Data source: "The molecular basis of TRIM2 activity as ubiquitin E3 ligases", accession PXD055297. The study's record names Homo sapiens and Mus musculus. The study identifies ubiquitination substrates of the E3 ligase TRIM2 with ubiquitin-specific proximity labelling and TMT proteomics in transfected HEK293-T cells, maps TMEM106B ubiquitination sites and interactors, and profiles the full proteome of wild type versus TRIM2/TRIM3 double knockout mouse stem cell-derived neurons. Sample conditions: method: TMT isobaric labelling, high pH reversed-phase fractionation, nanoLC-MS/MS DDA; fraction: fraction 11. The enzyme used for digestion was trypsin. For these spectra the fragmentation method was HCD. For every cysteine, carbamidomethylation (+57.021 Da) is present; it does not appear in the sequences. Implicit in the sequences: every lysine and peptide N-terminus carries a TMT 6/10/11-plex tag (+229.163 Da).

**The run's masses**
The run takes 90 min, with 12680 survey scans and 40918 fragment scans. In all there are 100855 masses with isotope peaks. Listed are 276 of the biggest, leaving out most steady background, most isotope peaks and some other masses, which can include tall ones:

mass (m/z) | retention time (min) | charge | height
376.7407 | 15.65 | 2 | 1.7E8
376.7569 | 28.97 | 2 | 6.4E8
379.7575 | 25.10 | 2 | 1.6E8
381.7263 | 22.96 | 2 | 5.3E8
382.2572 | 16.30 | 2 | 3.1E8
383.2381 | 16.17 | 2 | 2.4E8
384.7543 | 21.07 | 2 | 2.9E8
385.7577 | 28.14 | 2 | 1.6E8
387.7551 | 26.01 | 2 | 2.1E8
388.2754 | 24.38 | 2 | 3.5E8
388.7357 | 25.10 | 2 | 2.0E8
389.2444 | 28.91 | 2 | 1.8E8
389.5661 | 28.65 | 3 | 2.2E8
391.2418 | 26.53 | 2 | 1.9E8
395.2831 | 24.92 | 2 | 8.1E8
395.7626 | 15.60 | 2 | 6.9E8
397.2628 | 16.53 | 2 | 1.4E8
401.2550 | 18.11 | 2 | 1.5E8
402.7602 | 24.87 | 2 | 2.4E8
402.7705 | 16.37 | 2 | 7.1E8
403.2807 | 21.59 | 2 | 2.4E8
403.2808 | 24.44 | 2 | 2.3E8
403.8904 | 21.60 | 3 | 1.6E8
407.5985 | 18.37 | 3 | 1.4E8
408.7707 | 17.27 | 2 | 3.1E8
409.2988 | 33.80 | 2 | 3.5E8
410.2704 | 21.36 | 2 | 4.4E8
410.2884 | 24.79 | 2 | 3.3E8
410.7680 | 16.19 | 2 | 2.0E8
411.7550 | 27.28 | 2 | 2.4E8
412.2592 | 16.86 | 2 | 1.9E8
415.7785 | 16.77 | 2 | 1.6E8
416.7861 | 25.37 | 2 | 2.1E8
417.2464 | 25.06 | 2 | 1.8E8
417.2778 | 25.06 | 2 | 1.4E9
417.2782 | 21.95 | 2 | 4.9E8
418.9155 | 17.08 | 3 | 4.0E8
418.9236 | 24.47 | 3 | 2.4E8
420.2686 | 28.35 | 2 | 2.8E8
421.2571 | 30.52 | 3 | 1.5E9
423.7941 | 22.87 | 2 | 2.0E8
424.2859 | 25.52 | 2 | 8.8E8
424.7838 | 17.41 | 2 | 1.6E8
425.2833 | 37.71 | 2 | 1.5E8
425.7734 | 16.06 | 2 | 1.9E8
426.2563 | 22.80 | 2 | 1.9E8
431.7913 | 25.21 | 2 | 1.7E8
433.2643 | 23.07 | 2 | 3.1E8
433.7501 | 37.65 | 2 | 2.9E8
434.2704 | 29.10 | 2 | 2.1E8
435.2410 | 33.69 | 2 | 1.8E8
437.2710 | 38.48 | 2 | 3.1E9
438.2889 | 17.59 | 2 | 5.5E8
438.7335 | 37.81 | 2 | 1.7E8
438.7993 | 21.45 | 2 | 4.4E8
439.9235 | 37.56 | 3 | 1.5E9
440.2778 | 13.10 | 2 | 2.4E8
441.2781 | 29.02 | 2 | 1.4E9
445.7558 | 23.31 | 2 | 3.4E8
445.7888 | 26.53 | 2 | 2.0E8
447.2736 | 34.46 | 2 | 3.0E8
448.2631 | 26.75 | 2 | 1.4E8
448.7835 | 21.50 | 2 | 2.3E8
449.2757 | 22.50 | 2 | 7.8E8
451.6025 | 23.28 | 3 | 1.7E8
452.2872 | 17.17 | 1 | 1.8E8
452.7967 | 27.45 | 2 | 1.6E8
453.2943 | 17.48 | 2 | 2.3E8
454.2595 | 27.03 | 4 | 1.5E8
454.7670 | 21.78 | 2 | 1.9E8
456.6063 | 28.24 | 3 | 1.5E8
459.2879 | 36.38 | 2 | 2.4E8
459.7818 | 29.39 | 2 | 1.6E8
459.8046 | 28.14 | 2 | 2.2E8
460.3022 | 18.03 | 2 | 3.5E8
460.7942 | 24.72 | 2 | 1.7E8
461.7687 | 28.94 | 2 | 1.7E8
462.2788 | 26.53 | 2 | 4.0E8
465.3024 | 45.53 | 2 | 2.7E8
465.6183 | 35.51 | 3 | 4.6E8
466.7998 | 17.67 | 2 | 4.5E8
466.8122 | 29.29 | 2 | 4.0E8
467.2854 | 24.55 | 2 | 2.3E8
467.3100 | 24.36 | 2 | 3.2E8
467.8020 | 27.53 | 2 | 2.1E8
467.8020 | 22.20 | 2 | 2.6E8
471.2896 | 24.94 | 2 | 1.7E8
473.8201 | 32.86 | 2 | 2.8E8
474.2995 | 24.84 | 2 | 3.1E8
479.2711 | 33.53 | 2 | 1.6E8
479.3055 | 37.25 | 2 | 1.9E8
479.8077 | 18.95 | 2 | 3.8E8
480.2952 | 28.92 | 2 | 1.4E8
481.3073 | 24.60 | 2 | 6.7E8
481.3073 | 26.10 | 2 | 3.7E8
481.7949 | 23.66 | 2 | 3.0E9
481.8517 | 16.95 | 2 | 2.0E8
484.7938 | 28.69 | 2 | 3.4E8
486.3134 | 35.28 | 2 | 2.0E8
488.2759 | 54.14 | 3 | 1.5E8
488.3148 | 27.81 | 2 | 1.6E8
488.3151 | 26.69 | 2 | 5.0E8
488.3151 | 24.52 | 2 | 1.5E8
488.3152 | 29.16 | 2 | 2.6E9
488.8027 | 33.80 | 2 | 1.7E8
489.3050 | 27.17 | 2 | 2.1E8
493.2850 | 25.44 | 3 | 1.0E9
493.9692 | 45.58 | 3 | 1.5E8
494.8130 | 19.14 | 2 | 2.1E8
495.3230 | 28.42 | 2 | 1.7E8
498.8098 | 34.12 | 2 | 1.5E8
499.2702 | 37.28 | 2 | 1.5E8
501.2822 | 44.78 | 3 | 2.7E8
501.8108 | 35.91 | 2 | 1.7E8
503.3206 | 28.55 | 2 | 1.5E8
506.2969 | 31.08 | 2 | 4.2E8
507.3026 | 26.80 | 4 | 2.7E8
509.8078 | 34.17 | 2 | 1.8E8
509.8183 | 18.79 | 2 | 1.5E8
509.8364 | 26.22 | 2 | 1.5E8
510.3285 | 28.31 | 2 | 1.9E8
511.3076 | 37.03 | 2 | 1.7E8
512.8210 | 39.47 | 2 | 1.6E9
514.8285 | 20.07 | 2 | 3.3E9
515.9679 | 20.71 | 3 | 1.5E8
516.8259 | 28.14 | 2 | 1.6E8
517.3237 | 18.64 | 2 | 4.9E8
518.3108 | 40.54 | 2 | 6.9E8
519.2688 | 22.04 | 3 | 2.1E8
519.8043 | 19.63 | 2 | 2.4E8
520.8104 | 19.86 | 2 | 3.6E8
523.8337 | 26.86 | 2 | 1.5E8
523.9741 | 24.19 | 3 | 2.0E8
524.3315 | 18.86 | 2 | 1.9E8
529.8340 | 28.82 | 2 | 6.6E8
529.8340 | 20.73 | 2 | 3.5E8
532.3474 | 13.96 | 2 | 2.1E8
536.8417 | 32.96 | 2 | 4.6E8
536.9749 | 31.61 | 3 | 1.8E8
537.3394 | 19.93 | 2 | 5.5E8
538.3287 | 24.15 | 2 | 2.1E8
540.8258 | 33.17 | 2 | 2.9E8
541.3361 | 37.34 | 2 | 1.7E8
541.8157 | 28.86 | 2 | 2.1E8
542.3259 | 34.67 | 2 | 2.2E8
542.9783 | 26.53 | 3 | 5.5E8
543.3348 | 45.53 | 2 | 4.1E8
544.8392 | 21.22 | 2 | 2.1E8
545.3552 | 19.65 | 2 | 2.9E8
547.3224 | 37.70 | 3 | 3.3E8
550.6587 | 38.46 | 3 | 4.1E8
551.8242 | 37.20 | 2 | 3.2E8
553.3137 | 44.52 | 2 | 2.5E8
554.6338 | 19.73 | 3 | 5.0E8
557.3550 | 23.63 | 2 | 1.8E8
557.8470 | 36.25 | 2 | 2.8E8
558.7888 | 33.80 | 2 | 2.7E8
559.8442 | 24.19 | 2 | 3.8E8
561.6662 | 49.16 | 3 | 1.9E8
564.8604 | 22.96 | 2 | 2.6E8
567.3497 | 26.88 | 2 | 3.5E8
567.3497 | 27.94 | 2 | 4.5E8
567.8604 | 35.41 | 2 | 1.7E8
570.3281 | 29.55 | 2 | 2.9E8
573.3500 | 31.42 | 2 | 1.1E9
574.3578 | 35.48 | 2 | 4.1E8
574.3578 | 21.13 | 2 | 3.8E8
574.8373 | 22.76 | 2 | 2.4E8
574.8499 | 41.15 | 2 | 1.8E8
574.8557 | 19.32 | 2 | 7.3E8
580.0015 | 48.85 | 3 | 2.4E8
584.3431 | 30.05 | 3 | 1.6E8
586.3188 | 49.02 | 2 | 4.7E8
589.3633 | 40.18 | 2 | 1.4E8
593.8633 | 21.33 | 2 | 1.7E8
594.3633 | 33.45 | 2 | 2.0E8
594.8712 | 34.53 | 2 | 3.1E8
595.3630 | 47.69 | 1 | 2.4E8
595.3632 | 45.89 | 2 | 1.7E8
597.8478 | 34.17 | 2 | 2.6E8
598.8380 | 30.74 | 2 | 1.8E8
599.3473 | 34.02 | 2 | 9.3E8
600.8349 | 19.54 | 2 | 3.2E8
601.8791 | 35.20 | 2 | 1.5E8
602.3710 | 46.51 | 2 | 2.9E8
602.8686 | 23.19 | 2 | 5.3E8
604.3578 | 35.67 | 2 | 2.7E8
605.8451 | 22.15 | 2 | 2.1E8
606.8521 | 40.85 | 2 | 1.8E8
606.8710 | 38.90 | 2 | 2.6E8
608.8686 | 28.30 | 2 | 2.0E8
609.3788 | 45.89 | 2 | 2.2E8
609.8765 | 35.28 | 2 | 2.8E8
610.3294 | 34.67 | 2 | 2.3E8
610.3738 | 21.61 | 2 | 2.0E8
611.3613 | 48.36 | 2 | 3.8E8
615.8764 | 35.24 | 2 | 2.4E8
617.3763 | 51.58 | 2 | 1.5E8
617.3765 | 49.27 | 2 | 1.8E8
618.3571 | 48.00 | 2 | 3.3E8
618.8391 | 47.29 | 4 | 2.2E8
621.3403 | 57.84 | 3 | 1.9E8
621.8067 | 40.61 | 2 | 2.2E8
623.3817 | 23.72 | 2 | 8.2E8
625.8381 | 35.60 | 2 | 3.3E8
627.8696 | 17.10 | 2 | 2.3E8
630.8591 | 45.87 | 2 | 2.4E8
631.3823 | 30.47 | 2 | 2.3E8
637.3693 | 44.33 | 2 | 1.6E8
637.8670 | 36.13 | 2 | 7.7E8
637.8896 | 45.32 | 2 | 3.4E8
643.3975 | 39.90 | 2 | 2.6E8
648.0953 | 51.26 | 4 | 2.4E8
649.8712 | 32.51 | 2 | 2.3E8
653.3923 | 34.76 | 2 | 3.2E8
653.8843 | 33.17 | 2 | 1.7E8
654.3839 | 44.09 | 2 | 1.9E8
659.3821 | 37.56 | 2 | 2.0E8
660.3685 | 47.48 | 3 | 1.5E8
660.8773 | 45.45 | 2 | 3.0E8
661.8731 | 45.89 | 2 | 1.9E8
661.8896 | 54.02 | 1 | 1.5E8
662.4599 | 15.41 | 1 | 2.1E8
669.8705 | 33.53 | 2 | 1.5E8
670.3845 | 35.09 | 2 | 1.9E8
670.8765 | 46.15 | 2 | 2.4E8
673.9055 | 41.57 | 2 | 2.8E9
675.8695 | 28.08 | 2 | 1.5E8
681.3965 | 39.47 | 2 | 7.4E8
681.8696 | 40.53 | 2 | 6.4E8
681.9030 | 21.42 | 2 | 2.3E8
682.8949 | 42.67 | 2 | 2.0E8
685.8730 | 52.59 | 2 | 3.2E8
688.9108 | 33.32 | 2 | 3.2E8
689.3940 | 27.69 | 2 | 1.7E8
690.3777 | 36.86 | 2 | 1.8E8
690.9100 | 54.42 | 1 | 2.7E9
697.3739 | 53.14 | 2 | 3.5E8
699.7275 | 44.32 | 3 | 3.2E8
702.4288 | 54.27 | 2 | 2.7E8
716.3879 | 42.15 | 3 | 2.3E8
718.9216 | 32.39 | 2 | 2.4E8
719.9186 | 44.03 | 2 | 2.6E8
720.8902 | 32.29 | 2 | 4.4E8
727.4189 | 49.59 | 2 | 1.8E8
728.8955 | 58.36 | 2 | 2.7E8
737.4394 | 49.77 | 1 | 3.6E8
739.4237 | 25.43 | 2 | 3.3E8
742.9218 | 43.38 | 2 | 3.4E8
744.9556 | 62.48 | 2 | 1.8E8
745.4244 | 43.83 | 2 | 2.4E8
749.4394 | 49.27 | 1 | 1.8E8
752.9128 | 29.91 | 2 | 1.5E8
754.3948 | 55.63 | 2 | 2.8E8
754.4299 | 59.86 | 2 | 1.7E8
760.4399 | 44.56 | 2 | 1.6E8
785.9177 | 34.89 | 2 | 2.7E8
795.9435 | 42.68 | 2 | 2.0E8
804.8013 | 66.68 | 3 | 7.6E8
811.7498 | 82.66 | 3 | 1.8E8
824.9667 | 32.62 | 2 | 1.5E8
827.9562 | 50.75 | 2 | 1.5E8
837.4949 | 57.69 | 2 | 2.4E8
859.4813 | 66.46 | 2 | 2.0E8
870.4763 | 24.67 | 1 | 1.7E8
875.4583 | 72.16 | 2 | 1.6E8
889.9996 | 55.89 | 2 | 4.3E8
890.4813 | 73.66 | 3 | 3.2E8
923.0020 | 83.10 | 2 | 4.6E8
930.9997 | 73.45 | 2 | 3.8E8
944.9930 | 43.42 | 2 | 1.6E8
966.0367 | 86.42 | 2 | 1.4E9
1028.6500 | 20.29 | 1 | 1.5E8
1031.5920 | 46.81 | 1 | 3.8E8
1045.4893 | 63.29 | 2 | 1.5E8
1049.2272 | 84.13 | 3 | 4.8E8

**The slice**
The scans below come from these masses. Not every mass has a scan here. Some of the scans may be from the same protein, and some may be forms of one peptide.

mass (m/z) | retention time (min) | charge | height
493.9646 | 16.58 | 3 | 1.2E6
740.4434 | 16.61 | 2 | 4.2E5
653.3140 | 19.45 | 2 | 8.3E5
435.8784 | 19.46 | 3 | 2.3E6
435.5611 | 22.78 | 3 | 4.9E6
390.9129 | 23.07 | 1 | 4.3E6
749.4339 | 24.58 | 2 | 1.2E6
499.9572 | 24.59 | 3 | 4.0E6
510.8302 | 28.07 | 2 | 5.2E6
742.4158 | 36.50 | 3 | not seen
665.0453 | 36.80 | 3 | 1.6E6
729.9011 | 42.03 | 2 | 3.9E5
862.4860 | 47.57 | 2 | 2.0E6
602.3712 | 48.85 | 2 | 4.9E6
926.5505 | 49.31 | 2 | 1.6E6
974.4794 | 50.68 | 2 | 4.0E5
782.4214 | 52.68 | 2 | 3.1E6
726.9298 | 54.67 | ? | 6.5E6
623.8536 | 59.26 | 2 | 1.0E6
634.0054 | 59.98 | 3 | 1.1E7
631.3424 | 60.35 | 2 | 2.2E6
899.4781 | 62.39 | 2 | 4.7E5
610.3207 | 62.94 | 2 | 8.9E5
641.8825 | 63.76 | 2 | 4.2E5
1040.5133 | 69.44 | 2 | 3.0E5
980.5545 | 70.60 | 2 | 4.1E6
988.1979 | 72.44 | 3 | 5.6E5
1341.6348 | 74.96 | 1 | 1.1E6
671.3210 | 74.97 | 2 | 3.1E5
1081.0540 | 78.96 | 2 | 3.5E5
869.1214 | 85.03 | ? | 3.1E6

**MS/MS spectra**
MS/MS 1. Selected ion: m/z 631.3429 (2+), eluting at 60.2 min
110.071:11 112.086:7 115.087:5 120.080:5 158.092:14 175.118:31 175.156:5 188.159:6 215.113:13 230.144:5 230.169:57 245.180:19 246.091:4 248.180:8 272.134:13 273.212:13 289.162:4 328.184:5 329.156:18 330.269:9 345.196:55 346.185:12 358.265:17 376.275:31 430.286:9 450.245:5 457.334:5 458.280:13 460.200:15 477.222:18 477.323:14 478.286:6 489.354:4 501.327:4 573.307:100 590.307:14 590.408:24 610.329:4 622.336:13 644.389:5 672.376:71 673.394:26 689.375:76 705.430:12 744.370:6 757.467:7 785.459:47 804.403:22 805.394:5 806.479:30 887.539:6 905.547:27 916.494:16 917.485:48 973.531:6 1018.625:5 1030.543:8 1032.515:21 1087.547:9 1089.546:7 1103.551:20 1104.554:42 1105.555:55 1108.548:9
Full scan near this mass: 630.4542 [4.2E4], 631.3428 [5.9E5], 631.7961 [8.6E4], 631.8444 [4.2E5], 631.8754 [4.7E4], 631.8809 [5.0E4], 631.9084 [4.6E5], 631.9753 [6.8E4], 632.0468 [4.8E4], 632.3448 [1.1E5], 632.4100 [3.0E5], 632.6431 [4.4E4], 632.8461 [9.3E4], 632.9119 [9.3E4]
Explained peaks:
m/z 175.118: y1
m/z 289.162: y3
m/z 346.185: y4
m/z 477.222: y5
m/z 590.307: y6
m/z 689.375: y7
m/z 804.403: y8
m/z 917.485: y9
m/z 345.196: b1
m/z 458.280: b2
m/z 573.307: b3
m/z 672.376: b4
m/z 785.459: b5
m/z 916.494: b6
m/z 1030.543: b8
m/z 158.092: y1-NH3
m/z 215.113: y2-NH3
m/z 272.134: y3-NH3
m/z 329.156: y4-NH3
m/z 460.200: y5-NH3
m/z 450.245: y9-H2O++
m/z 430.286: a2
m/z 757.467: a5
m/z 622.336: precursor-H2O++
m/z 246.091: int(MGG)
m/z 328.184: int(IDV)
m/z 112.086: immonium R-NH3
m/z 230.169: intact tag
Matches:
#1 DIDVIMGGGR, probability 0.99
From: Alkaline phosphatase, tissue-nonspecific isozyme (Alpl, P09242)

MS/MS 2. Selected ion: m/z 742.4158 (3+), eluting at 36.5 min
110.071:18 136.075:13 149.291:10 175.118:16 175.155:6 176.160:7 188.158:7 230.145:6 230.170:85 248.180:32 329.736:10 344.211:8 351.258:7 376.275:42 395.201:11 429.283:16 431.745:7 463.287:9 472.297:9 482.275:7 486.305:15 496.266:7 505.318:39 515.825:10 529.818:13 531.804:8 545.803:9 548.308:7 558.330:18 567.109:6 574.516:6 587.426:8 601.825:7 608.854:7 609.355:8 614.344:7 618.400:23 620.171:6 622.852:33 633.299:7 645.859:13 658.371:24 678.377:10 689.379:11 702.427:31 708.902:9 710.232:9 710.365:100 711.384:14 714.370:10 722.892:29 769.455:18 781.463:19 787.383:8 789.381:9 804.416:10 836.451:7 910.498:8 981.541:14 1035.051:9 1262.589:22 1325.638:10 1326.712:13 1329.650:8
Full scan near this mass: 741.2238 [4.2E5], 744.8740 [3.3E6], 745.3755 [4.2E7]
Explained peaks:
m/z 376.275: y1
m/z 505.318: y2
m/z 618.400: y3
m/z 781.463: y4
m/z 910.498: y5
m/z 981.541: y6
m/z 587.426: b1
m/z 329.736: b2++
m/z 429.283: b4++
m/z 486.305: b5++
m/z 529.818: b6++
m/z 558.330: b7++
m/z 622.852: b8++
m/z 658.371: b9++
m/z 722.892: b10++
m/z 804.416: b11++
m/z 482.275: y6-H2O++
m/z 614.344: b8-NH3++
m/z 136.075: immonium Y
m/z 230.170: intact tag
Matches:
#1 KAAQNSGEAEYIEK, probability 0.99
From: Laminin subunit beta-1 (Lamb1, P02469)

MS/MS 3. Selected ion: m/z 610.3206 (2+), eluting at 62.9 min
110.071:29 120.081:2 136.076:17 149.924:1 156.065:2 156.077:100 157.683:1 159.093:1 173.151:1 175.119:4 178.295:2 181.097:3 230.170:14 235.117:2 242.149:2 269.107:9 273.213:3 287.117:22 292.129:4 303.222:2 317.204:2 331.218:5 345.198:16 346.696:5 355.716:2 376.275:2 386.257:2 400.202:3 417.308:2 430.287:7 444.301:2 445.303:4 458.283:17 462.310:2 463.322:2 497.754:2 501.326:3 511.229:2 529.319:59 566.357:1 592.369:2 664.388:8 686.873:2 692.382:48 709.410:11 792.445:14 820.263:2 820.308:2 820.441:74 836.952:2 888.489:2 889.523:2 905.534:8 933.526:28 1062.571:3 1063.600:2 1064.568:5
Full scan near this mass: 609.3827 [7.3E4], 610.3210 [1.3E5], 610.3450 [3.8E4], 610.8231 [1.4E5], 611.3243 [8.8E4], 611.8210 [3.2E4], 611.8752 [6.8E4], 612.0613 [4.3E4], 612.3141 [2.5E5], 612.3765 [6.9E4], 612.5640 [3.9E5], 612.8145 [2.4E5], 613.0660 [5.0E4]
Explained peaks:
m/z 156.077: y1
m/z 287.117: y2
m/z 400.202: y3
m/z 345.198: b1
m/z 458.283: b2
m/z 529.319: b3
m/z 692.382: b4
m/z 820.441: b5
m/z 933.526: b6
m/z 1064.568: b7
m/z 269.107: y2-H2O
m/z 511.229: y4-NH3
m/z 317.204: a1
m/z 430.287: a2
m/z 501.326: a3
m/z 664.388: a4
m/z 792.445: a5
m/z 905.534: a6
m/z 242.149: int(QL)
m/z 292.129: int(YQ)
m/z 110.071: immonium H
m/z 136.076: immonium Y
m/z 230.170: intact tag
Matches:
#1 DIAYQLMH, probability 0.99
From: Alkaline phosphatase, tissue-nonspecific isozyme (Alpl, P09242)

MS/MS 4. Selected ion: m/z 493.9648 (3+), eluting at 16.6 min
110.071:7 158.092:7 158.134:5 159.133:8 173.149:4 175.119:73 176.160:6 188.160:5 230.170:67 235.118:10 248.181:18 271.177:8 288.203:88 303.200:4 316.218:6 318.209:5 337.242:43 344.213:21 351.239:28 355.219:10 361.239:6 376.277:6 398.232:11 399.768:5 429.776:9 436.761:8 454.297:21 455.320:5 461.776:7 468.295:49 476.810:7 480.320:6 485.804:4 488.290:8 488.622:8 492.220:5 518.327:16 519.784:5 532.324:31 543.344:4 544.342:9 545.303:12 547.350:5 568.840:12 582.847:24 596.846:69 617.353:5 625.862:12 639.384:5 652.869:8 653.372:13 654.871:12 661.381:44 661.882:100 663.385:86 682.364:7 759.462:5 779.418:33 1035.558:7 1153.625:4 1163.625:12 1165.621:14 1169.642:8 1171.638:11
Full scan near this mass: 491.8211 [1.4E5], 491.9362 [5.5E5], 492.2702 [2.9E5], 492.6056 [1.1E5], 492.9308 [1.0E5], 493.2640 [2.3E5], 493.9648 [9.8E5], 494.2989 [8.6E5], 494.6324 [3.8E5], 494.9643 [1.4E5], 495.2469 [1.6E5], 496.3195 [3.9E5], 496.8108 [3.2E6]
Explained peaks:
m/z 175.119: y1
m/z 288.203: y2
m/z 545.303: y4
m/z 682.364: y5
m/z 779.418: y6
m/z 568.840: y7++
m/z 344.213: b1
m/z 351.239: b2++
m/z 399.768: b3++
m/z 468.295: b4++
m/z 532.324: b5++
m/z 596.846: b6++
m/z 158.092: y1-NH3
m/z 271.177: y2-NH3
m/z 316.218: a1
m/z 488.290: precursor-NH3+++
m/z 492.220: int(PHQE)
m/z 110.071: immonium H
m/z 230.170: intact tag
m/z 488.622: precursor-NH3+++ iso1
Matches:
#1 NKPHQEIR, probability 0.99
From: Ephrin-B1 (Efnb1, P52795)

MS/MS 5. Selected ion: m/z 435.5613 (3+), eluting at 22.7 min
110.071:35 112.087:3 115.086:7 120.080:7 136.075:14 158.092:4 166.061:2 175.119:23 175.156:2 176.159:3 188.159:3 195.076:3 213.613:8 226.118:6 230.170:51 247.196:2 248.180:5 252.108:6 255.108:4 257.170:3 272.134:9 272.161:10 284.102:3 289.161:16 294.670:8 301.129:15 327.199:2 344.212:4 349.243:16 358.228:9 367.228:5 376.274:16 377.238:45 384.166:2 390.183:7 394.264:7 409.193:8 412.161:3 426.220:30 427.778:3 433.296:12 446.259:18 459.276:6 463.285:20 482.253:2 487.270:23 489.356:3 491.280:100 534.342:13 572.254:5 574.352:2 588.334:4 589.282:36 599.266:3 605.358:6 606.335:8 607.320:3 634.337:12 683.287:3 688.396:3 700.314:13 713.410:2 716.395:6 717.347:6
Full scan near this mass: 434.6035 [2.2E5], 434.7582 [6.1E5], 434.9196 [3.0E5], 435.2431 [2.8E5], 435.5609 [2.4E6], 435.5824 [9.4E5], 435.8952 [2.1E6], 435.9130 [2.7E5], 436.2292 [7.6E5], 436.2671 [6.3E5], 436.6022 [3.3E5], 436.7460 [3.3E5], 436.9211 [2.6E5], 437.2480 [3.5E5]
Explained peaks:
m/z 175.119: y1
m/z 289.161: y2
m/z 426.220: y3
m/z 213.613: y3++
m/z 589.282: y4
m/z 717.347: y5
m/z 377.238: b1
m/z 491.280: b2
m/z 588.334: b3
m/z 716.395: b4
m/z 158.092: y1-NH3
m/z 272.134: y2-NH3
m/z 409.193: y3-NH3
m/z 572.254: y4-NH3
m/z 700.314: y5-NH3
m/z 349.243: a1
m/z 463.285: a2
m/z 688.396: a4
m/z 226.118: int(PQ)
m/z 252.108: int(HN)
m/z 301.129: int(YH)
m/z 110.071: immonium H
m/z 112.087: immonium R-NH3
m/z 120.080: immonium F
m/z 136.075: immonium Y
m/z 230.170: intact tag
Matches:
#1 FNPQYHNR, probability 0.99
From: SPATS2-like protein (Spats2l, Q91WJ7)

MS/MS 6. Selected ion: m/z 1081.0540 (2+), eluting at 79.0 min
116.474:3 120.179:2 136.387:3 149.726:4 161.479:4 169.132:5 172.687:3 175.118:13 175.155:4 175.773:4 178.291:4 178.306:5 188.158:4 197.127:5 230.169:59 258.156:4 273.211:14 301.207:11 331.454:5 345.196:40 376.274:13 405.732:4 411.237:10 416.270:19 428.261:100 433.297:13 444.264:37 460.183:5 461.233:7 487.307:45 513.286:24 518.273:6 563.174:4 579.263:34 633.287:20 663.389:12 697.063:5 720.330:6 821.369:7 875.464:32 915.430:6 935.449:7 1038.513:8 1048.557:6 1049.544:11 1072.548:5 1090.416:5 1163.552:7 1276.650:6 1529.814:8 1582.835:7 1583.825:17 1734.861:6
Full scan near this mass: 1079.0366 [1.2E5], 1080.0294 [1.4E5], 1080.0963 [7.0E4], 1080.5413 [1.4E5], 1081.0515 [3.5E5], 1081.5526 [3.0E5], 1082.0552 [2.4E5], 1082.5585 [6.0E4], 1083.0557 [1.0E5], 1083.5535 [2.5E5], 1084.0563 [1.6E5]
Explained peaks:
m/z 175.118: y1
m/z 428.261: y4
m/z 301.207: b1
m/z 461.233: b2
m/z 633.287: b4
m/z 720.330: b5
m/z 821.369: b6
m/z 1163.552: b9
m/z 1276.650: b10
m/z 411.237: y4-NH3
m/z 273.211: a1
m/z 1072.548: precursor-NH3++
m/z 230.169: intact tag
Matches:
#1 ACGDSTLTQITAGLDPVGR, probability 0.75
From: Guanine nucleotide-binding protein G(I)/G(S)/G(T) subunit beta-2 (Gnb2, P62880), if the peptide is right

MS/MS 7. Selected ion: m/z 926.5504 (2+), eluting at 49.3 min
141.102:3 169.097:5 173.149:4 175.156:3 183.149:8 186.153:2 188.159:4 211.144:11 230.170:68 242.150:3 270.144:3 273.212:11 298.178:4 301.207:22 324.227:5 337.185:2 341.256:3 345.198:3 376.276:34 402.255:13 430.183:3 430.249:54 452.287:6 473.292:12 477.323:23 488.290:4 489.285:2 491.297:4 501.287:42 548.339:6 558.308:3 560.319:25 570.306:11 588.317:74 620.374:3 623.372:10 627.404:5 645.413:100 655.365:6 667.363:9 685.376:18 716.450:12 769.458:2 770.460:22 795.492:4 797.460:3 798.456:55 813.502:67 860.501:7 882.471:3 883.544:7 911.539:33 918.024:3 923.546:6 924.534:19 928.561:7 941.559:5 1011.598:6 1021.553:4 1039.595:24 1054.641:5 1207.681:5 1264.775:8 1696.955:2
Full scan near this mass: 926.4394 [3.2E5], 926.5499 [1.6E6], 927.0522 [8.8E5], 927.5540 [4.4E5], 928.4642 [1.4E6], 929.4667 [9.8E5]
Explained peaks:
m/z 376.276: y1
m/z 477.323: y2
m/z 645.413: y4
m/z 716.450: y5
m/z 813.502: y6
m/z 941.559: y7
m/z 1054.641: y8
m/z 1264.775: y10
m/z 301.207: b1
m/z 430.249: b2
m/z 501.287: b3
m/z 588.317: b4
m/z 685.376: b5
m/z 798.456: b6
m/z 911.539: b7
m/z 1039.595: b8
m/z 1207.681: b10
m/z 627.404: y4-H2O
m/z 795.492: y6-H2O
m/z 923.546: y7-H2O
m/z 924.534: y7-NH3
m/z 570.306: b4-H2O
m/z 667.363: b5-H2O
m/z 273.212: a1
m/z 402.255: a2
m/z 473.292: a3
m/z 770.460: a6
m/z 883.544: a7
m/z 1011.598: a8
m/z 141.102: int(PA-CO)
m/z 169.097: int(PA)
m/z 183.149: int(PI-CO)
m/z 211.144: int(PI)
m/z 242.150: int(IQ)
m/z 270.144: int(PAT)
m/z 298.178: int(SPI)
m/z 324.227: int(PII)
m/z 337.185: int(PAPA)
m/z 452.287: int(PIIQ)
m/z 620.374: int(PIIQPA)
m/z 230.170: intact tag
Matches:
#1 AEASPIIQPAPATK, probability 0.99
From: Ubiquitin carboxyl-terminal hydrolase 8 (Usp8, Q80U87)

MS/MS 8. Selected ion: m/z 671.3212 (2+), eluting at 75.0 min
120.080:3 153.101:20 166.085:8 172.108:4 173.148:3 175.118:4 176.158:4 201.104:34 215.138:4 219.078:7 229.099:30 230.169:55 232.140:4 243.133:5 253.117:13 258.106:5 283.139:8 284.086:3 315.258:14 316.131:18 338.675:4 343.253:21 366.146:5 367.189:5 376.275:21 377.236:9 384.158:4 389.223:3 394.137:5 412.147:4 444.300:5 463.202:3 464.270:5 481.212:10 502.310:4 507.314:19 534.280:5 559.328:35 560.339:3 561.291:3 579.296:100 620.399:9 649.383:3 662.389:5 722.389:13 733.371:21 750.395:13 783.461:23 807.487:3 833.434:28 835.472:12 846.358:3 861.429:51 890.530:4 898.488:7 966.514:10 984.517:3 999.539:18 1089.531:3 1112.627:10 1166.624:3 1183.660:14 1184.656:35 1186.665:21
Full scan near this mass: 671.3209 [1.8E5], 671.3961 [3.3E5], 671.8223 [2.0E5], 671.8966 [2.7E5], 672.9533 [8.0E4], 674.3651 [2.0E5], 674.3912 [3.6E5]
Explained peaks:
m/z 166.085: y1
m/z 253.117: y2
m/z 384.158: y3
m/z 481.212: y4
m/z 377.236: b1
m/z 464.270: b2
m/z 579.296: b3
m/z 733.371: b5
m/z 861.429: b6
m/z 1089.531: b8
m/z 366.146: y3-H2O
m/z 463.202: y4-H2O
m/z 561.291: b3-H2O
m/z 833.434: a6
m/z 283.139: int(PGQ)
m/z 316.131: int(PMS)
m/z 120.080: immonium F
m/z 230.169: intact tag
Matches:
#1 FSDPGQPMSF, probability 0.99
From: Nucleosome assembly protein 1-like 4 (Nap1l4, Q78ZA7)

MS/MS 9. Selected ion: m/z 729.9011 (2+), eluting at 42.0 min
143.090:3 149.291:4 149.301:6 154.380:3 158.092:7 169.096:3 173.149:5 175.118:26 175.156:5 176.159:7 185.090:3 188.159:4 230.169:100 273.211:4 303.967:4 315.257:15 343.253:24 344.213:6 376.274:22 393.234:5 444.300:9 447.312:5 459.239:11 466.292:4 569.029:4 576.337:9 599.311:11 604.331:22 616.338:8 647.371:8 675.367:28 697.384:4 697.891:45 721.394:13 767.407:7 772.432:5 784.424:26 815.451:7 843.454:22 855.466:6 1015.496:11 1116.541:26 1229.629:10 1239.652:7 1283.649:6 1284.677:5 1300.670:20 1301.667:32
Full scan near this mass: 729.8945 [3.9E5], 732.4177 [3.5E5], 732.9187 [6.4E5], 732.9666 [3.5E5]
Explained peaks:
m/z 175.118: y1
m/z 616.338: y6
m/z 784.424: y8
m/z 855.466: y9
m/z 1015.496: y10
m/z 1116.541: y11
m/z 343.253: b1
m/z 444.300: b2
m/z 604.331: b3
m/z 675.367: b4
m/z 843.454: b6
m/z 1284.677: b11
m/z 158.092: y1-NH3
m/z 599.311: y6-NH3
m/z 767.407: y8-NH3
m/z 315.257: a1
m/z 576.337: a3
m/z 647.371: a4
m/z 169.096: int(AP)
m/z 185.090: int(PS)
m/z 230.169: intact tag
Matches:
#1 LTCAPAPSGSLR, probability 0.99
From: DNA-directed RNA polymerase I subunit RPA34 (Polr1g, Q76KJ5)

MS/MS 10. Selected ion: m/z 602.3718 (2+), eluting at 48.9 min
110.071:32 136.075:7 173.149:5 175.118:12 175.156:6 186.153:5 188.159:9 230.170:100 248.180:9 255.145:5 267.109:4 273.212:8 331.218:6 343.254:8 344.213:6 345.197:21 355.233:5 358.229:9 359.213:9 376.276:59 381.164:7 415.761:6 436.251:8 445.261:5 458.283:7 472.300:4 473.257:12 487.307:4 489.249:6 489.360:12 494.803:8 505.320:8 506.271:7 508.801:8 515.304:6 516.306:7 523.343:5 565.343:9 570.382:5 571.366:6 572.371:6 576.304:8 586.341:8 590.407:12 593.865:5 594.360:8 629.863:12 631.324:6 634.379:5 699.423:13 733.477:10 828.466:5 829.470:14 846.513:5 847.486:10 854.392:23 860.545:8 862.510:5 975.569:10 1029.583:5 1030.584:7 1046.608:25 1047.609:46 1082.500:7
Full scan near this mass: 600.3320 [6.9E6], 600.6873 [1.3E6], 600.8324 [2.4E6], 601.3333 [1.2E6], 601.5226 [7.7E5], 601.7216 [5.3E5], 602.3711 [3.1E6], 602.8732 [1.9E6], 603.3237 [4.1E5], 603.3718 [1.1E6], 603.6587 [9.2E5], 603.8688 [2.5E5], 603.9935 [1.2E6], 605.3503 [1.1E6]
Explained peaks:
m/z 376.276: y1
m/z 505.320: y2
m/z 345.197: b1
m/z 515.304: b3
m/z 586.341: b4
m/z 699.423: b5
m/z 828.466: b6
m/z 487.307: a3
m/z 230.170: intact tag
Matches:
#1 DGLALEK, probability 0.90
From: Arginine/serine-rich coiled-coil protein 2 (Rsrc2, S4R2L4)

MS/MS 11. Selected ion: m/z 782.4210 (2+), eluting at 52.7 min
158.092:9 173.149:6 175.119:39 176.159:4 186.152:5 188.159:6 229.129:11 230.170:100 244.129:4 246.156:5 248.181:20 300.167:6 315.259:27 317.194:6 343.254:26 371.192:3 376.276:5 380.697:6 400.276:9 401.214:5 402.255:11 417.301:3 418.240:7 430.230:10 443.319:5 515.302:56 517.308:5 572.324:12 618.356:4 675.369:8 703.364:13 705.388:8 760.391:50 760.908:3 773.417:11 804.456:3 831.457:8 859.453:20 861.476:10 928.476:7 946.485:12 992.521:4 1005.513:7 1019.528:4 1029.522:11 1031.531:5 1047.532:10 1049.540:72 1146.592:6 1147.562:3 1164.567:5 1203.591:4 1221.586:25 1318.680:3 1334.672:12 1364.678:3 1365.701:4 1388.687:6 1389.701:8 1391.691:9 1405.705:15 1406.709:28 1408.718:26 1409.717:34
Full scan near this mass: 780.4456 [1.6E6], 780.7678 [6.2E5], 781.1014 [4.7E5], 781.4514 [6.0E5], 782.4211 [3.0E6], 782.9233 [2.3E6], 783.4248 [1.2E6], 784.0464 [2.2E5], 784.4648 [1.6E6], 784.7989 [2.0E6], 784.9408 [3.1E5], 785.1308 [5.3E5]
Explained peaks:
m/z 175.119: y1
m/z 246.156: y2
m/z 317.194: y3
m/z 418.240: y4
m/z 517.308: y5
m/z 618.356: y6
m/z 705.388: y7
m/z 804.456: y8
m/z 861.476: y9
m/z 992.521: y10
m/z 1049.540: y11
m/z 1164.567: y12
m/z 1221.586: y13
m/z 343.254: b1
m/z 400.276: b2
m/z 515.302: b3
m/z 572.324: b4
m/z 703.364: b5
m/z 760.391: b6
m/z 859.453: b7
m/z 946.485: b8
m/z 1047.532: b9
m/z 1146.592: b10
m/z 1318.680: b12
m/z 158.092: y1-NH3
m/z 229.129: y2-NH3
m/z 300.167: y3-NH3
m/z 401.214: y4-NH3
m/z 1031.531: y11-H2O
m/z 928.476: b8-H2O
m/z 1029.522: b9-H2O
m/z 315.259: a1
m/z 675.369: a5
m/z 831.457: a7
m/z 773.417: precursor-H2O++
m/z 244.129: int(GVS)
m/z 230.170: intact tag
Matches:
#1 LGDGMGVSTVTAAR, probability 0.99
From: Alkaline phosphatase, tissue-nonspecific isozyme (Alpl, P09242) (or a close relative)

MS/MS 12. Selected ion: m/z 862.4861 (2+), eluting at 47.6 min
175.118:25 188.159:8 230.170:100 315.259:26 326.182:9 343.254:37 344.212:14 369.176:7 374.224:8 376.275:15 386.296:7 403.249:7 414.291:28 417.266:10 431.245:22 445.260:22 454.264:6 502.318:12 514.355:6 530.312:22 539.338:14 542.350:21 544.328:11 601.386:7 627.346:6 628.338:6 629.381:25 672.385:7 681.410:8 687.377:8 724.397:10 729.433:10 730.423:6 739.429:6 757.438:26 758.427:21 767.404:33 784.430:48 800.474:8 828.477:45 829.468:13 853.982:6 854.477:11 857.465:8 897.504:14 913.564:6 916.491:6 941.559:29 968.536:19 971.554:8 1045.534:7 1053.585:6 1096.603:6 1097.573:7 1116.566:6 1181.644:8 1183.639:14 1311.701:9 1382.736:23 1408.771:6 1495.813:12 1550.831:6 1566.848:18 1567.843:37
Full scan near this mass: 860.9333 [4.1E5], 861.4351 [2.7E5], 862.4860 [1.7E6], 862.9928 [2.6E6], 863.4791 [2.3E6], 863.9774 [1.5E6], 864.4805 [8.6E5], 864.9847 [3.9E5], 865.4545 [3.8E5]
Explained peaks:
m/z 175.118: y1
m/z 374.224: b2
m/z 445.260: b3
m/z 544.328: b4
m/z 672.385: b5
m/z 857.465: b8
m/z 326.182: y3-NH3
m/z 417.266: a3
m/z 829.468: a8
m/z 230.170: intact tag
Matches:
#1 SGAVQGAGLLGPGSPAR, probability 0.90
From: SLAIN motif-containing protein 2 (Slain2, Q8CI08)
Likely interfering peptide: LAQSQALPPSSLQR, charge 2, m/z 863.00; its peaks: b2 414.291, b3 542.350, b4 629.381, y6 687.377, b5 757.438, y7 784.430, b6 828.477, b7 941.559, y10 1096.603, y11 1183.639, y12 1311.701, y13 1382.736

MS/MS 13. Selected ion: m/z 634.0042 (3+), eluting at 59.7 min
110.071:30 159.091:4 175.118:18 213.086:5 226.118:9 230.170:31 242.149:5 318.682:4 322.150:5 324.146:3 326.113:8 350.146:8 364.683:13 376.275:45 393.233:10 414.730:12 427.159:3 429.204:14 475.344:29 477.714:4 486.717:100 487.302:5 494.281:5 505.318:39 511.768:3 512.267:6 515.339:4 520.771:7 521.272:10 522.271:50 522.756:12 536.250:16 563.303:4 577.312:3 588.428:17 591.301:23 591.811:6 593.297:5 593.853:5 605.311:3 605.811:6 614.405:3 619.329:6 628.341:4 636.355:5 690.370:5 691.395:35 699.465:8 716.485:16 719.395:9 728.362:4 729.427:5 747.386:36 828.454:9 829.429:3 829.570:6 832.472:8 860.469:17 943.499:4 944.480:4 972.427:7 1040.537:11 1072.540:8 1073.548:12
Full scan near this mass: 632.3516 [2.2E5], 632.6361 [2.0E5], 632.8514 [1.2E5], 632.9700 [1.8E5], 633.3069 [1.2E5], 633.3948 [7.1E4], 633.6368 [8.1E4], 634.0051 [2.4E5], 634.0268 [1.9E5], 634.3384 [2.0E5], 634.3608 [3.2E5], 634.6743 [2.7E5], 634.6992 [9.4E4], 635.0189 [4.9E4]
Explained peaks:
m/z 376.275: y1
m/z 505.318: y2
m/z 691.395: y3
m/z 828.454: y4
m/z 414.730: y4++
m/z 1040.537: y6
m/z 520.771: y6++
m/z 577.312: y7++
m/z 393.233: b1
m/z 522.271: b2
m/z 619.329: b3
m/z 747.386: b4
m/z 860.469: b5
m/z 1072.540: b7
m/z 605.311: b8++
m/z 487.302: y2-H2O
m/z 511.768: y6-H2O++
m/z 494.281: a2
m/z 719.395: a4
m/z 832.472: a5
m/z 213.086: int(PD)
m/z 226.118: int(PQ)
m/z 242.149: int(QL)
m/z 324.146: int(HW)
m/z 350.146: int(PDH)
m/z 110.071: immonium H
m/z 159.091: immonium W
m/z 230.170: intact tag
Matches:
#1 YEPQLPDHWEK, probability 0.99
From: Laminin subunit beta-1 (Lamb1, P02469)

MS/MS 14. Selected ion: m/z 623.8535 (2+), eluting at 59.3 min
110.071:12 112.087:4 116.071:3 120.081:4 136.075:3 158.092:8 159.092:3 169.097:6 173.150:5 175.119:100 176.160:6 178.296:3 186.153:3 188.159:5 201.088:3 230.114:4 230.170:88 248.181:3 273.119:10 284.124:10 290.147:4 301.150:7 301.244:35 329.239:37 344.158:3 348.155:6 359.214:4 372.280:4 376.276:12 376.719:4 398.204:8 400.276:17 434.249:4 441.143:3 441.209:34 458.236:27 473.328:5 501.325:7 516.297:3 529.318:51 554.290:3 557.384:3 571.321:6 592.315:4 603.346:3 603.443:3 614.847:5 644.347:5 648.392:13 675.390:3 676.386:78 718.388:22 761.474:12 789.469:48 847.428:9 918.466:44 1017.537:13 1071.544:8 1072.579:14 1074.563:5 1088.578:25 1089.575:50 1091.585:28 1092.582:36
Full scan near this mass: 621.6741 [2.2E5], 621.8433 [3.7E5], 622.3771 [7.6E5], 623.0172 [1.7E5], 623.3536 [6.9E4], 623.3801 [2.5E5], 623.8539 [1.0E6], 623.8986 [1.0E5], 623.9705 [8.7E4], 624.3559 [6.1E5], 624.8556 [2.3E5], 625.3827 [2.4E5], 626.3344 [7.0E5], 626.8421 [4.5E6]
Explained peaks:
m/z 175.119: y1
m/z 290.147: y2
m/z 458.236: y4
m/z 571.321: y5
m/z 718.388: y6
m/z 847.428: y7
m/z 918.466: y8
m/z 329.239: b1
m/z 400.276: b2
m/z 529.318: b3
m/z 676.386: b4
m/z 789.469: b5
m/z 1072.579: b8
m/z 158.092: y1-NH3
m/z 273.119: y2-NH3
m/z 344.158: y3-NH3
m/z 441.209: y4-NH3
m/z 554.290: y5-NH3
m/z 301.244: a1
m/z 372.280: a2
m/z 501.325: a3
m/z 648.392: a4
m/z 761.474: a5
m/z 614.847: precursor-H2O++
m/z 169.097: int(PA)
m/z 201.088: int(AE)
m/z 284.124: int(PAD)
m/z 348.155: int(AEF)
m/z 112.087: immonium R-NH3
m/z 120.081: immonium F
m/z 230.170: intact tag
Matches:
#1 VAEFIPADR, probability 0.99
From: WD repeat-containing protein 47 (Wdr47, Q8CGF6)

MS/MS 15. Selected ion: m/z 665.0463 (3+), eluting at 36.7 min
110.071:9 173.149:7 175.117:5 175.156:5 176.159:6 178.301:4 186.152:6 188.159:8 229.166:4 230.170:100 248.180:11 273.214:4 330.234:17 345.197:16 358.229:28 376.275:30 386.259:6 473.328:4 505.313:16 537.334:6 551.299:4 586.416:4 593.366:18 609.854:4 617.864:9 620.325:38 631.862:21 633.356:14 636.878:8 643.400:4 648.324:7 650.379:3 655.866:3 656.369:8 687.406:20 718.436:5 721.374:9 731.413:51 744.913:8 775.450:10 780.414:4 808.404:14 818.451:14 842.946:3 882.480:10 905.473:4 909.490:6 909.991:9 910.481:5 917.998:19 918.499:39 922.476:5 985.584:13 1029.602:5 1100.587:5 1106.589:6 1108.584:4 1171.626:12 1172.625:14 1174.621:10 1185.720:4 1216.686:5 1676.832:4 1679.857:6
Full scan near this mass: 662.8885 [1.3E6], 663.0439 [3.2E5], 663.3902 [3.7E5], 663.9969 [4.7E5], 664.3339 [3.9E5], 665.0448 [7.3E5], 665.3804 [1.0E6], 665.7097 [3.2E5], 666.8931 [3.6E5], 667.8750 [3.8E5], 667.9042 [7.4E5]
Explained peaks:
m/z 376.275: y1
m/z 505.313: y2
m/z 731.413: y4
m/z 1185.720: y6
m/z 593.366: y6++
m/z 636.878: y7++
m/z 687.406: y8++
m/z 818.451: y10++
m/z 358.229: b1
m/z 620.325: b3
m/z 721.374: b4
m/z 808.404: b5
m/z 631.862: b7++
m/z 744.913: b9++
m/z 330.234: a1
m/z 780.414: a5
m/z 643.400: int(TSPK)
m/z 230.170: intact tag
Matches:
#1 QFDTSPKPEEK, probability 0.99
From: BCLAF1 and THRAP3 family member 3 (Bclaf3, A2AG58)

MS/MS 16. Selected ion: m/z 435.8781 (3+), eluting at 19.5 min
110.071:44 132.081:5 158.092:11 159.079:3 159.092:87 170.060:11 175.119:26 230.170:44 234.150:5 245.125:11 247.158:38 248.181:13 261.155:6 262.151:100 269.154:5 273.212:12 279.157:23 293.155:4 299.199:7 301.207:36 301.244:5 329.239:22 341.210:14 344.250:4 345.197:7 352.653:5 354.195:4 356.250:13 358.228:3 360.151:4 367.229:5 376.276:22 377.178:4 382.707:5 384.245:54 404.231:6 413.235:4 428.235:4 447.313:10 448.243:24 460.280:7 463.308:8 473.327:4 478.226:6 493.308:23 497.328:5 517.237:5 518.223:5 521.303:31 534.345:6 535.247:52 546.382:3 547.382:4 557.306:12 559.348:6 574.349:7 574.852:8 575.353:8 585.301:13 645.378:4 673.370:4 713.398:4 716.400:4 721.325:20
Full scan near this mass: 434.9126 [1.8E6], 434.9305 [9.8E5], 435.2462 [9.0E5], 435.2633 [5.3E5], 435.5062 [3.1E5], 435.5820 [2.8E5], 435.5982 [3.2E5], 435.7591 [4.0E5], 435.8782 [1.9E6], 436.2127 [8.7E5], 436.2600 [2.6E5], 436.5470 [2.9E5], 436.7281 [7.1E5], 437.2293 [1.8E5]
Explained peaks:
m/z 175.119: y1
m/z 262.151: y2
m/z 377.178: y3
m/z 478.226: y4
m/z 535.247: y5
m/z 721.325: y6
m/z 301.207: b1
m/z 448.243: b2
m/z 585.301: b3
m/z 293.155: b3++
m/z 158.092: y1-NH3
m/z 245.125: y2-NH3
m/z 360.151: y3-NH3
m/z 517.237: y5-H2O
m/z 518.223: y5-NH3
m/z 352.653: y6-NH3++
m/z 384.245: b2-CH4SO
m/z 521.303: b3-CH4SO
m/z 273.212: a1
m/z 557.306: a3
m/z 110.071: immonium H
m/z 159.092: immonium W
m/z 230.170: intact tag
Matches:
#1 AM[Oxidation]HWGTDSR, probability 0.99
From: Guanine nucleotide-binding protein G(I)/G(S)/G(T) subunit beta-2 (Gnb2, P62880) (or a close relative)

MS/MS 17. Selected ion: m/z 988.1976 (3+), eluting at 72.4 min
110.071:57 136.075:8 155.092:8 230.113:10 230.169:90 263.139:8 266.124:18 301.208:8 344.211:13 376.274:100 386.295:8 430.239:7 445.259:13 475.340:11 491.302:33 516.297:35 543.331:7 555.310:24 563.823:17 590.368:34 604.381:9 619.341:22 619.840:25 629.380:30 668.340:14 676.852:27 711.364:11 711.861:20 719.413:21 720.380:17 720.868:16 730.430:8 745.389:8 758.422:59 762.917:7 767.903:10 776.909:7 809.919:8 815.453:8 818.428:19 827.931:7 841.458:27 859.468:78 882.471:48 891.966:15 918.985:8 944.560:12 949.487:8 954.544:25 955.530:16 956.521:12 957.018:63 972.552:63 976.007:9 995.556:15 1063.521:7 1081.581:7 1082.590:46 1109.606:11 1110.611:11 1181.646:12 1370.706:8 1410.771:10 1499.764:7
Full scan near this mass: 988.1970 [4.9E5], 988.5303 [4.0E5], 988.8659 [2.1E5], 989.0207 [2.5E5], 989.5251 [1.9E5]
Explained peaks:
m/z 376.274: y1
m/z 491.302: y2
m/z 590.368: y3
m/z 719.413: y4
m/z 882.471: y5
m/z 995.556: y6
m/z 1082.590: y7
m/z 1181.646: y8
m/z 1410.771: y10
m/z 344.211: b1
m/z 445.259: b2
m/z 516.297: b3
m/z 629.380: b4
m/z 758.422: b5
m/z 859.468: b6
m/z 972.552: b7
m/z 1109.606: b8
m/z 555.310: b8++
m/z 619.341: b9++
m/z 676.852: b10++
m/z 776.909: b12++
m/z 841.458: b6-H2O
m/z 954.544: b7-H2O
m/z 955.530: b7-NH3
m/z 668.340: b10-NH3++
m/z 711.364: b11-H2O++
m/z 711.861: b11-NH3++
m/z 767.903: b12-H2O++
m/z 818.428: b13-H2O++
m/z 976.007: b16-NH3++
m/z 730.430: a5
m/z 944.560: a7
m/z 230.113: int(TQ)
m/z 266.124: int(HQ)
m/z 110.071: immonium H
m/z 136.075: immonium Y
m/z 230.169: intact tag
m/z 619.840: b9++ iso1
m/z 1110.611: b8 iso1
Matches:
#1 NTALETLHQN[Deamidated]SITQVSIYEVDK, probability 0.90
#2 NTALETLHQ[Deamidated]NSITQVSIYEVDK, probability 0.05
Localization is not certain.
From: Actin-related protein 2/3 complex subunit 1A (Arpc1a, Q9R0Q6)

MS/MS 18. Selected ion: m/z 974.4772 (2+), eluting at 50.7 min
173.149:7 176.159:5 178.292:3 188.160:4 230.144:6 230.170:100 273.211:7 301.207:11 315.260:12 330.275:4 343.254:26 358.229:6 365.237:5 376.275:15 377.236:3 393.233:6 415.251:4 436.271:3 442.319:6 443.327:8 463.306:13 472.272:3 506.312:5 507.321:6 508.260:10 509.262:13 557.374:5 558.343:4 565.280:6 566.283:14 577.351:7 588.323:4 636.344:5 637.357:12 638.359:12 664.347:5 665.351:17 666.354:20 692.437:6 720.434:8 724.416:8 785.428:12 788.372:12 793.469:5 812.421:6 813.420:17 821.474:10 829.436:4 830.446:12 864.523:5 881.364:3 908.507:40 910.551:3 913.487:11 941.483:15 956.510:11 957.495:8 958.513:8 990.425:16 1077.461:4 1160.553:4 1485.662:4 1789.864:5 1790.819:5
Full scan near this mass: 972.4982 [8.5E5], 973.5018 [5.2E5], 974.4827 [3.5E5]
Explained peaks:
m/z 376.275: y1
m/z 463.306: y2
m/z 577.351: y3
m/z 724.416: y4
m/z 958.513: y6
m/z 301.207: b1
m/z 358.229: b2
m/z 415.251: b3
m/z 472.272: b4
m/z 788.372: b8
m/z 990.425: b10
m/z 1077.461: b11
m/z 1485.662: b14
m/z 941.483: y6-NH3
m/z 273.211: a1
m/z 230.170: intact tag
Matches:
#1 AGGGGSGDSDSFFNSK, probability 0.99
From: Ephrin-B1 (Efnb1, P52795)

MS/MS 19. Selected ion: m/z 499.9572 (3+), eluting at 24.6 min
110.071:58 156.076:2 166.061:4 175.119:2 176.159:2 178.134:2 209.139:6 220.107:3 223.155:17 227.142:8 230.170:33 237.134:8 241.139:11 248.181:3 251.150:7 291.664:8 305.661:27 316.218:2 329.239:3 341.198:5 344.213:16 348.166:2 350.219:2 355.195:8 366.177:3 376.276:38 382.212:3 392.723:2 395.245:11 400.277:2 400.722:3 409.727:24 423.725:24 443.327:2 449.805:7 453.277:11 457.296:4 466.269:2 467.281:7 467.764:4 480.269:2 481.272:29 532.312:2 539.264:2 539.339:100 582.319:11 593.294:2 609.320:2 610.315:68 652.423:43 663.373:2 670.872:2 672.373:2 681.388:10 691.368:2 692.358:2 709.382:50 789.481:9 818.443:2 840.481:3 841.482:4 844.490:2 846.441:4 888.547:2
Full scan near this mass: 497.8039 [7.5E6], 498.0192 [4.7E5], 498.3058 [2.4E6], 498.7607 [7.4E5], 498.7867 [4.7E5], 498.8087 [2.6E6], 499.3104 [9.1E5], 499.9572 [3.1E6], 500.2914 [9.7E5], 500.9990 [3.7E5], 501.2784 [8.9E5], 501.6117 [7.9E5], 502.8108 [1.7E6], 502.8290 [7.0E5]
Explained peaks:
m/z 376.276: y1
m/z 539.339: y2
m/z 652.423: y3
m/z 789.481: y4
m/z 395.245: y4++
m/z 888.547: y5
m/z 344.213: b1
m/z 481.272: b2
m/z 241.139: b2++
m/z 610.315: b3
m/z 305.661: b3++
m/z 709.382: b4
m/z 355.195: b4++
m/z 846.441: b5
m/z 423.725: b5++
m/z 480.269: b6++
m/z 691.368: b4-H2O
m/z 692.358: b4-NH3
m/z 316.218: a1
m/z 453.277: a2
m/z 582.319: a3
m/z 681.388: a4
m/z 818.443: a5
m/z 209.139: int(VH-CO)
m/z 223.155: int(HI-CO)
m/z 237.134: int(VH)
m/z 251.150: int(HI)
m/z 348.166: int(HEV-H2O)
m/z 350.219: int(VHI)
m/z 366.177: int(HEV)
m/z 110.071: immonium H
m/z 230.170: intact tag
Matches:
#1 NHEVHIYK, probability 0.99
From: Actin-related protein 2/3 complex subunit 1A (Arpc1a, Q9R0Q6)

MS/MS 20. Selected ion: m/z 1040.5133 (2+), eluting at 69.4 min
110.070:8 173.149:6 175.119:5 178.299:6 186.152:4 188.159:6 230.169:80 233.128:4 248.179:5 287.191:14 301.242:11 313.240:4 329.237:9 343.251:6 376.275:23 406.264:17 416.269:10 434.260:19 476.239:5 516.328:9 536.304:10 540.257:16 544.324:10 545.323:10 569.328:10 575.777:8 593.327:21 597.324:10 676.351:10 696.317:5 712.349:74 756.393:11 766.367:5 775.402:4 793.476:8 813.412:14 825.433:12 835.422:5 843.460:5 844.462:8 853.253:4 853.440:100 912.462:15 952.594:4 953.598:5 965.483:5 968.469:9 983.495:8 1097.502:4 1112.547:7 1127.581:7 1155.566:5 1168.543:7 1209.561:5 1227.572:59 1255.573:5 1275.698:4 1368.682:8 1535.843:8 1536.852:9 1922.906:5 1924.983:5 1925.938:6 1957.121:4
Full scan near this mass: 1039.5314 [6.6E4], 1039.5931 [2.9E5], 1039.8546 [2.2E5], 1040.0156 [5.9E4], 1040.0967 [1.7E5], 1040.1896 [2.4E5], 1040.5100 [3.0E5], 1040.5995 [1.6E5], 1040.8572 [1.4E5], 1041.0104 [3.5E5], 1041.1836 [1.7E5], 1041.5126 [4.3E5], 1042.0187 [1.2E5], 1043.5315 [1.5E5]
Explained peaks:
m/z 376.275: y1
m/z 536.304: y2
m/z 593.327: y3
m/z 756.393: y4
m/z 853.440: y5
m/z 968.469: y6
m/z 1097.502: y7
m/z 1168.543: y8
m/z 1255.573: y9
m/z 1368.682: y10
m/z 287.191: b1
m/z 434.260: b2
m/z 597.324: b3
m/z 712.349: b4
m/z 825.433: b5
m/z 912.462: b6
m/z 983.495: b7
m/z 1112.547: b8
m/z 1227.572: b9
m/z 540.257: y7-H2O++
m/z 575.777: y8-H2O++
m/z 965.483: b7-H2O
m/z 1209.561: b9-H2O
m/z 406.264: a2
m/z 569.328: a3
m/z 230.169: intact tag
Matches:
#1 GFYDLSAEDPYGCK, probability 0.99
From: Laminin subunit beta-1 (Lamb1, P02469)

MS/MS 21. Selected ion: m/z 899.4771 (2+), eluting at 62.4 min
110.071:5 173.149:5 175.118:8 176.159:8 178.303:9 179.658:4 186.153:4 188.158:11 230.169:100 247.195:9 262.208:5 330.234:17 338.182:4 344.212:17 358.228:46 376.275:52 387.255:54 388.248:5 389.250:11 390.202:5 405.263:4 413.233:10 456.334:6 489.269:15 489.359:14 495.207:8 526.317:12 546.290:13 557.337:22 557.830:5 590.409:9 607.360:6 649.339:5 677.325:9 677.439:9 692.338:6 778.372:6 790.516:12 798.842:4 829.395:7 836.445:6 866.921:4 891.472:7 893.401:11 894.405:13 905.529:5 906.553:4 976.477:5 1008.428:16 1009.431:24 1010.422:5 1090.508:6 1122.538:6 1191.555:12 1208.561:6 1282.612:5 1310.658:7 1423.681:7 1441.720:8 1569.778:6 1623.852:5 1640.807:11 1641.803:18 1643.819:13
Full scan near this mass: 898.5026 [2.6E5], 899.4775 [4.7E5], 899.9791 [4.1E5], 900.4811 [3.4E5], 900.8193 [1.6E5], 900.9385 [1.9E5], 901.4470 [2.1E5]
Explained peaks:
m/z 376.275: y1
m/z 489.359: y2
m/z 590.409: y3
m/z 677.439: y4
m/z 790.516: y5
m/z 358.228: b1
m/z 489.269: b2
m/z 546.290: b3
m/z 677.325: b4
m/z 778.372: b5
m/z 893.401: b6
m/z 1008.428: b7
m/z 1208.561: b9
m/z 1423.681: y11-NH3
m/z 330.234: a1
m/z 649.339: a4
m/z 230.169: intact tag
m/z 894.405: b6 iso1
Matches:
#1 QMGMTDDLSTIK, probability 0.99
From: Cyclin-dependent kinase 13 (Cdk13, Q69ZA1)

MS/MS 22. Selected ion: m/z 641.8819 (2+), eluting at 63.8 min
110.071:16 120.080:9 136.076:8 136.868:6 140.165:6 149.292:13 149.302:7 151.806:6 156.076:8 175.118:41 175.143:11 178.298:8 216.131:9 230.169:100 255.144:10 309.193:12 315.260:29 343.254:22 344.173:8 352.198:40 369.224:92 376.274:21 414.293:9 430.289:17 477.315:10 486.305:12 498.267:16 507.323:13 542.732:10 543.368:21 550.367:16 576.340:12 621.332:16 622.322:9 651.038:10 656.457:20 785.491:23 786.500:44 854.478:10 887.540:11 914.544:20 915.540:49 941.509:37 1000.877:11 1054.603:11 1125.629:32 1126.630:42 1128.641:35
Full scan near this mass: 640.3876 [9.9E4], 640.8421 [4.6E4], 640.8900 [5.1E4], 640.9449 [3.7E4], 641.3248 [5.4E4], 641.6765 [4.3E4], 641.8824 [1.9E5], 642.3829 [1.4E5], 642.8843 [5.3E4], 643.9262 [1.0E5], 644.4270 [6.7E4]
Explained peaks:
m/z 175.118: y1
m/z 369.224: y3
m/z 498.267: y4
m/z 343.254: b1
m/z 430.289: b2
m/z 543.368: b3
m/z 656.457: b4
m/z 785.491: b5
m/z 914.544: b6
m/z 255.144: y2-NH3
m/z 352.198: y3-NH3
m/z 315.260: a1
m/z 230.169: intact tag
Matches:
#1 ISILEEPPR, probability 0.99
From: SPATS2-like protein (Spats2l, Q91WJ7)

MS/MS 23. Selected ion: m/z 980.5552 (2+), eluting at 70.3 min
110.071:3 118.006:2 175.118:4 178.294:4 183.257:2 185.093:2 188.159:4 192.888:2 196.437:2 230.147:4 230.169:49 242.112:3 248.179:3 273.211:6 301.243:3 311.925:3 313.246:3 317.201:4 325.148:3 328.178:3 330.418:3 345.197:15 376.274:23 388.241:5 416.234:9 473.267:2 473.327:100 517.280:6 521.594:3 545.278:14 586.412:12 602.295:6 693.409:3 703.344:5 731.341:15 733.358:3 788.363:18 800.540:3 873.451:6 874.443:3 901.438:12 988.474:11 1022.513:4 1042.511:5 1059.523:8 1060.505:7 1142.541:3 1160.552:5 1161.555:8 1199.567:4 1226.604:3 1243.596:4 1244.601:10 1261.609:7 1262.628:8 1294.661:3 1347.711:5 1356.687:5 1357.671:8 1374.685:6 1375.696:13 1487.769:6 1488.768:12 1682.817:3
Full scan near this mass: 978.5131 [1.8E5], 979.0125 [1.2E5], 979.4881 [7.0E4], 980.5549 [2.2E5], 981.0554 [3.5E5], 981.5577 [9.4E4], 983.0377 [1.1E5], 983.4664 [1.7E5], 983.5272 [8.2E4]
Explained peaks:
m/z 376.274: y1
m/z 473.327: y2
m/z 586.412: y3
m/z 800.540: y5
m/z 345.197: b1
m/z 416.234: b2
m/z 545.278: b3
m/z 602.295: b4
m/z 731.341: b5
m/z 788.363: b6
m/z 901.438: b7
m/z 988.474: b8
m/z 1059.523: b9
m/z 1160.552: b10
m/z 1261.609: b11
m/z 1374.685: b12
m/z 1487.769: b13
m/z 1142.541: b10-H2O
m/z 1243.596: b11-H2O
m/z 1356.687: b12-H2O
m/z 317.201: a1
m/z 388.241: a2
m/z 517.280: a3
m/z 703.344: a5
m/z 873.451: a7
m/z 230.169: intact tag
Matches:
#1 DAEGEGLSATTLLPK, probability 0.99
From: Prenylated Rab acceptor protein 1 (Rabac1, Q9Z0S9)

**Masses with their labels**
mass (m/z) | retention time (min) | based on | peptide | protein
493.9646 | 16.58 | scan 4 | NKPHQEIR | Efnb1
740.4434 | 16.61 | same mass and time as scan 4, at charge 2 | NKPHQEIR | Efnb1
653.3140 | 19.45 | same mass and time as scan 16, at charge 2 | AM[Oxidation]HWGTDSR | Gnb2 (or a close relative)
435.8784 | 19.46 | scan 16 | AM[Oxidation]HWGTDSR | Gnb2 (or a close relative)
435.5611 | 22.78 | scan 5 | FNPQYHNR | Spats2l
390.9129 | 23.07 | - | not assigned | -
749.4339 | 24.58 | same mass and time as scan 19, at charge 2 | NHEVHIYK | Arpc1a
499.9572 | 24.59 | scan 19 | NHEVHIYK | Arpc1a
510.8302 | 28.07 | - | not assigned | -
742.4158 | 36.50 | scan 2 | KAAQNSGEAEYIEK | Lamb1
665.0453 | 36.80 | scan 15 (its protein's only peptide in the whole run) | QFDTSPKPEEK | Bclaf3 (rests on one peptide)
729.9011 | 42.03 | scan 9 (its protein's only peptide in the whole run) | LTCAPAPSGSLR | Polr1g (rests on one peptide)
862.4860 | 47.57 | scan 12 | SGAVQGAGLLGPGSPAR | Slain2
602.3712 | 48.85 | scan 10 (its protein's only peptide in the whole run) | DGLALEK | Rsrc2 (rests on one peptide)
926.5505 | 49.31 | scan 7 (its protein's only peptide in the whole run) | AEASPIIQPAPATK | Usp8 (rests on one peptide)
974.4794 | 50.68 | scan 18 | AGGGGSGDSDSFFNSK | Efnb1
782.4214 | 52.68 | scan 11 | LGDGMGVSTVTAAR | Alpl (or a close relative)
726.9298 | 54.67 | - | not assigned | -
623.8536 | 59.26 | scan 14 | VAEFIPADR | Wdr47
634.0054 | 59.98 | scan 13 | YEPQLPDHWEK | Lamb1
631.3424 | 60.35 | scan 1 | DIDVIMGGGR | Alpl
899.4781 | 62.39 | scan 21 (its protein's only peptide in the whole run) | QMGMTDDLSTIK | Cdk13 (rests on one peptide)
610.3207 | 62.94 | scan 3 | DIAYQLMH | Alpl
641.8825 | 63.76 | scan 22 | ISILEEPPR | Spats2l
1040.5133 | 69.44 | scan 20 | GFYDLSAEDPYGCK | Lamb1
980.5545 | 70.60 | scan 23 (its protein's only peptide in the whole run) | DAEGEGLSATTLLPK | Rabac1 (rests on one peptide)
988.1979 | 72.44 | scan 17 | NTALETLHQN[Deamidated]SITQVSIYEVDK (site uncertain) | Arpc1a
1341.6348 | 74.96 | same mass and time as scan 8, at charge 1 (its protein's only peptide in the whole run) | FSDPGQPMSF | Nap1l4 (rests on one peptide)
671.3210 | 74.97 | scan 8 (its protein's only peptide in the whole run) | FSDPGQPMSF | Nap1l4 (rests on one peptide)
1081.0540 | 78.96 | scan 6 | ACGDSTLTQITAGLDPVGR (uncertain) | Gnb2, if the peptide is right
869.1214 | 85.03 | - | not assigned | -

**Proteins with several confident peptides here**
- Scans 1, 3 and 11: 3 peptides of Alkaline phosphatase, tissue-nonspecific isozyme (Alpl, P09242). These scans cover residues 58-71, 203-210 and 214-223 of its 524 residues. 1 of the peptides could also come from a close relative.
- Scans 2, 13 and 20: 3 peptides of Laminin subunit beta-1 (Lamb1, P02469). These scans cover residues 443-456, 616-626 and 1661-1674 of its 1786 residues.
- Scans 4 and 18: 2 peptides of Ephrin-B1 (Efnb1, P52795). These scans cover residues 102-109 and 221-236 of its 345 residues.
- Scans 5 and 22: 2 peptides of SPATS2-like protein (Spats2l, Q91WJ7). These scans cover residues 134-142 and 438-445 of its 558 residues.
- Scans 17 and 19: 2 peptides of Actin-related protein 2/3 complex subunit 1A (Arpc1a, Q9R0Q6). These scans cover residues 29-36 and 316-337 of its 370 residues.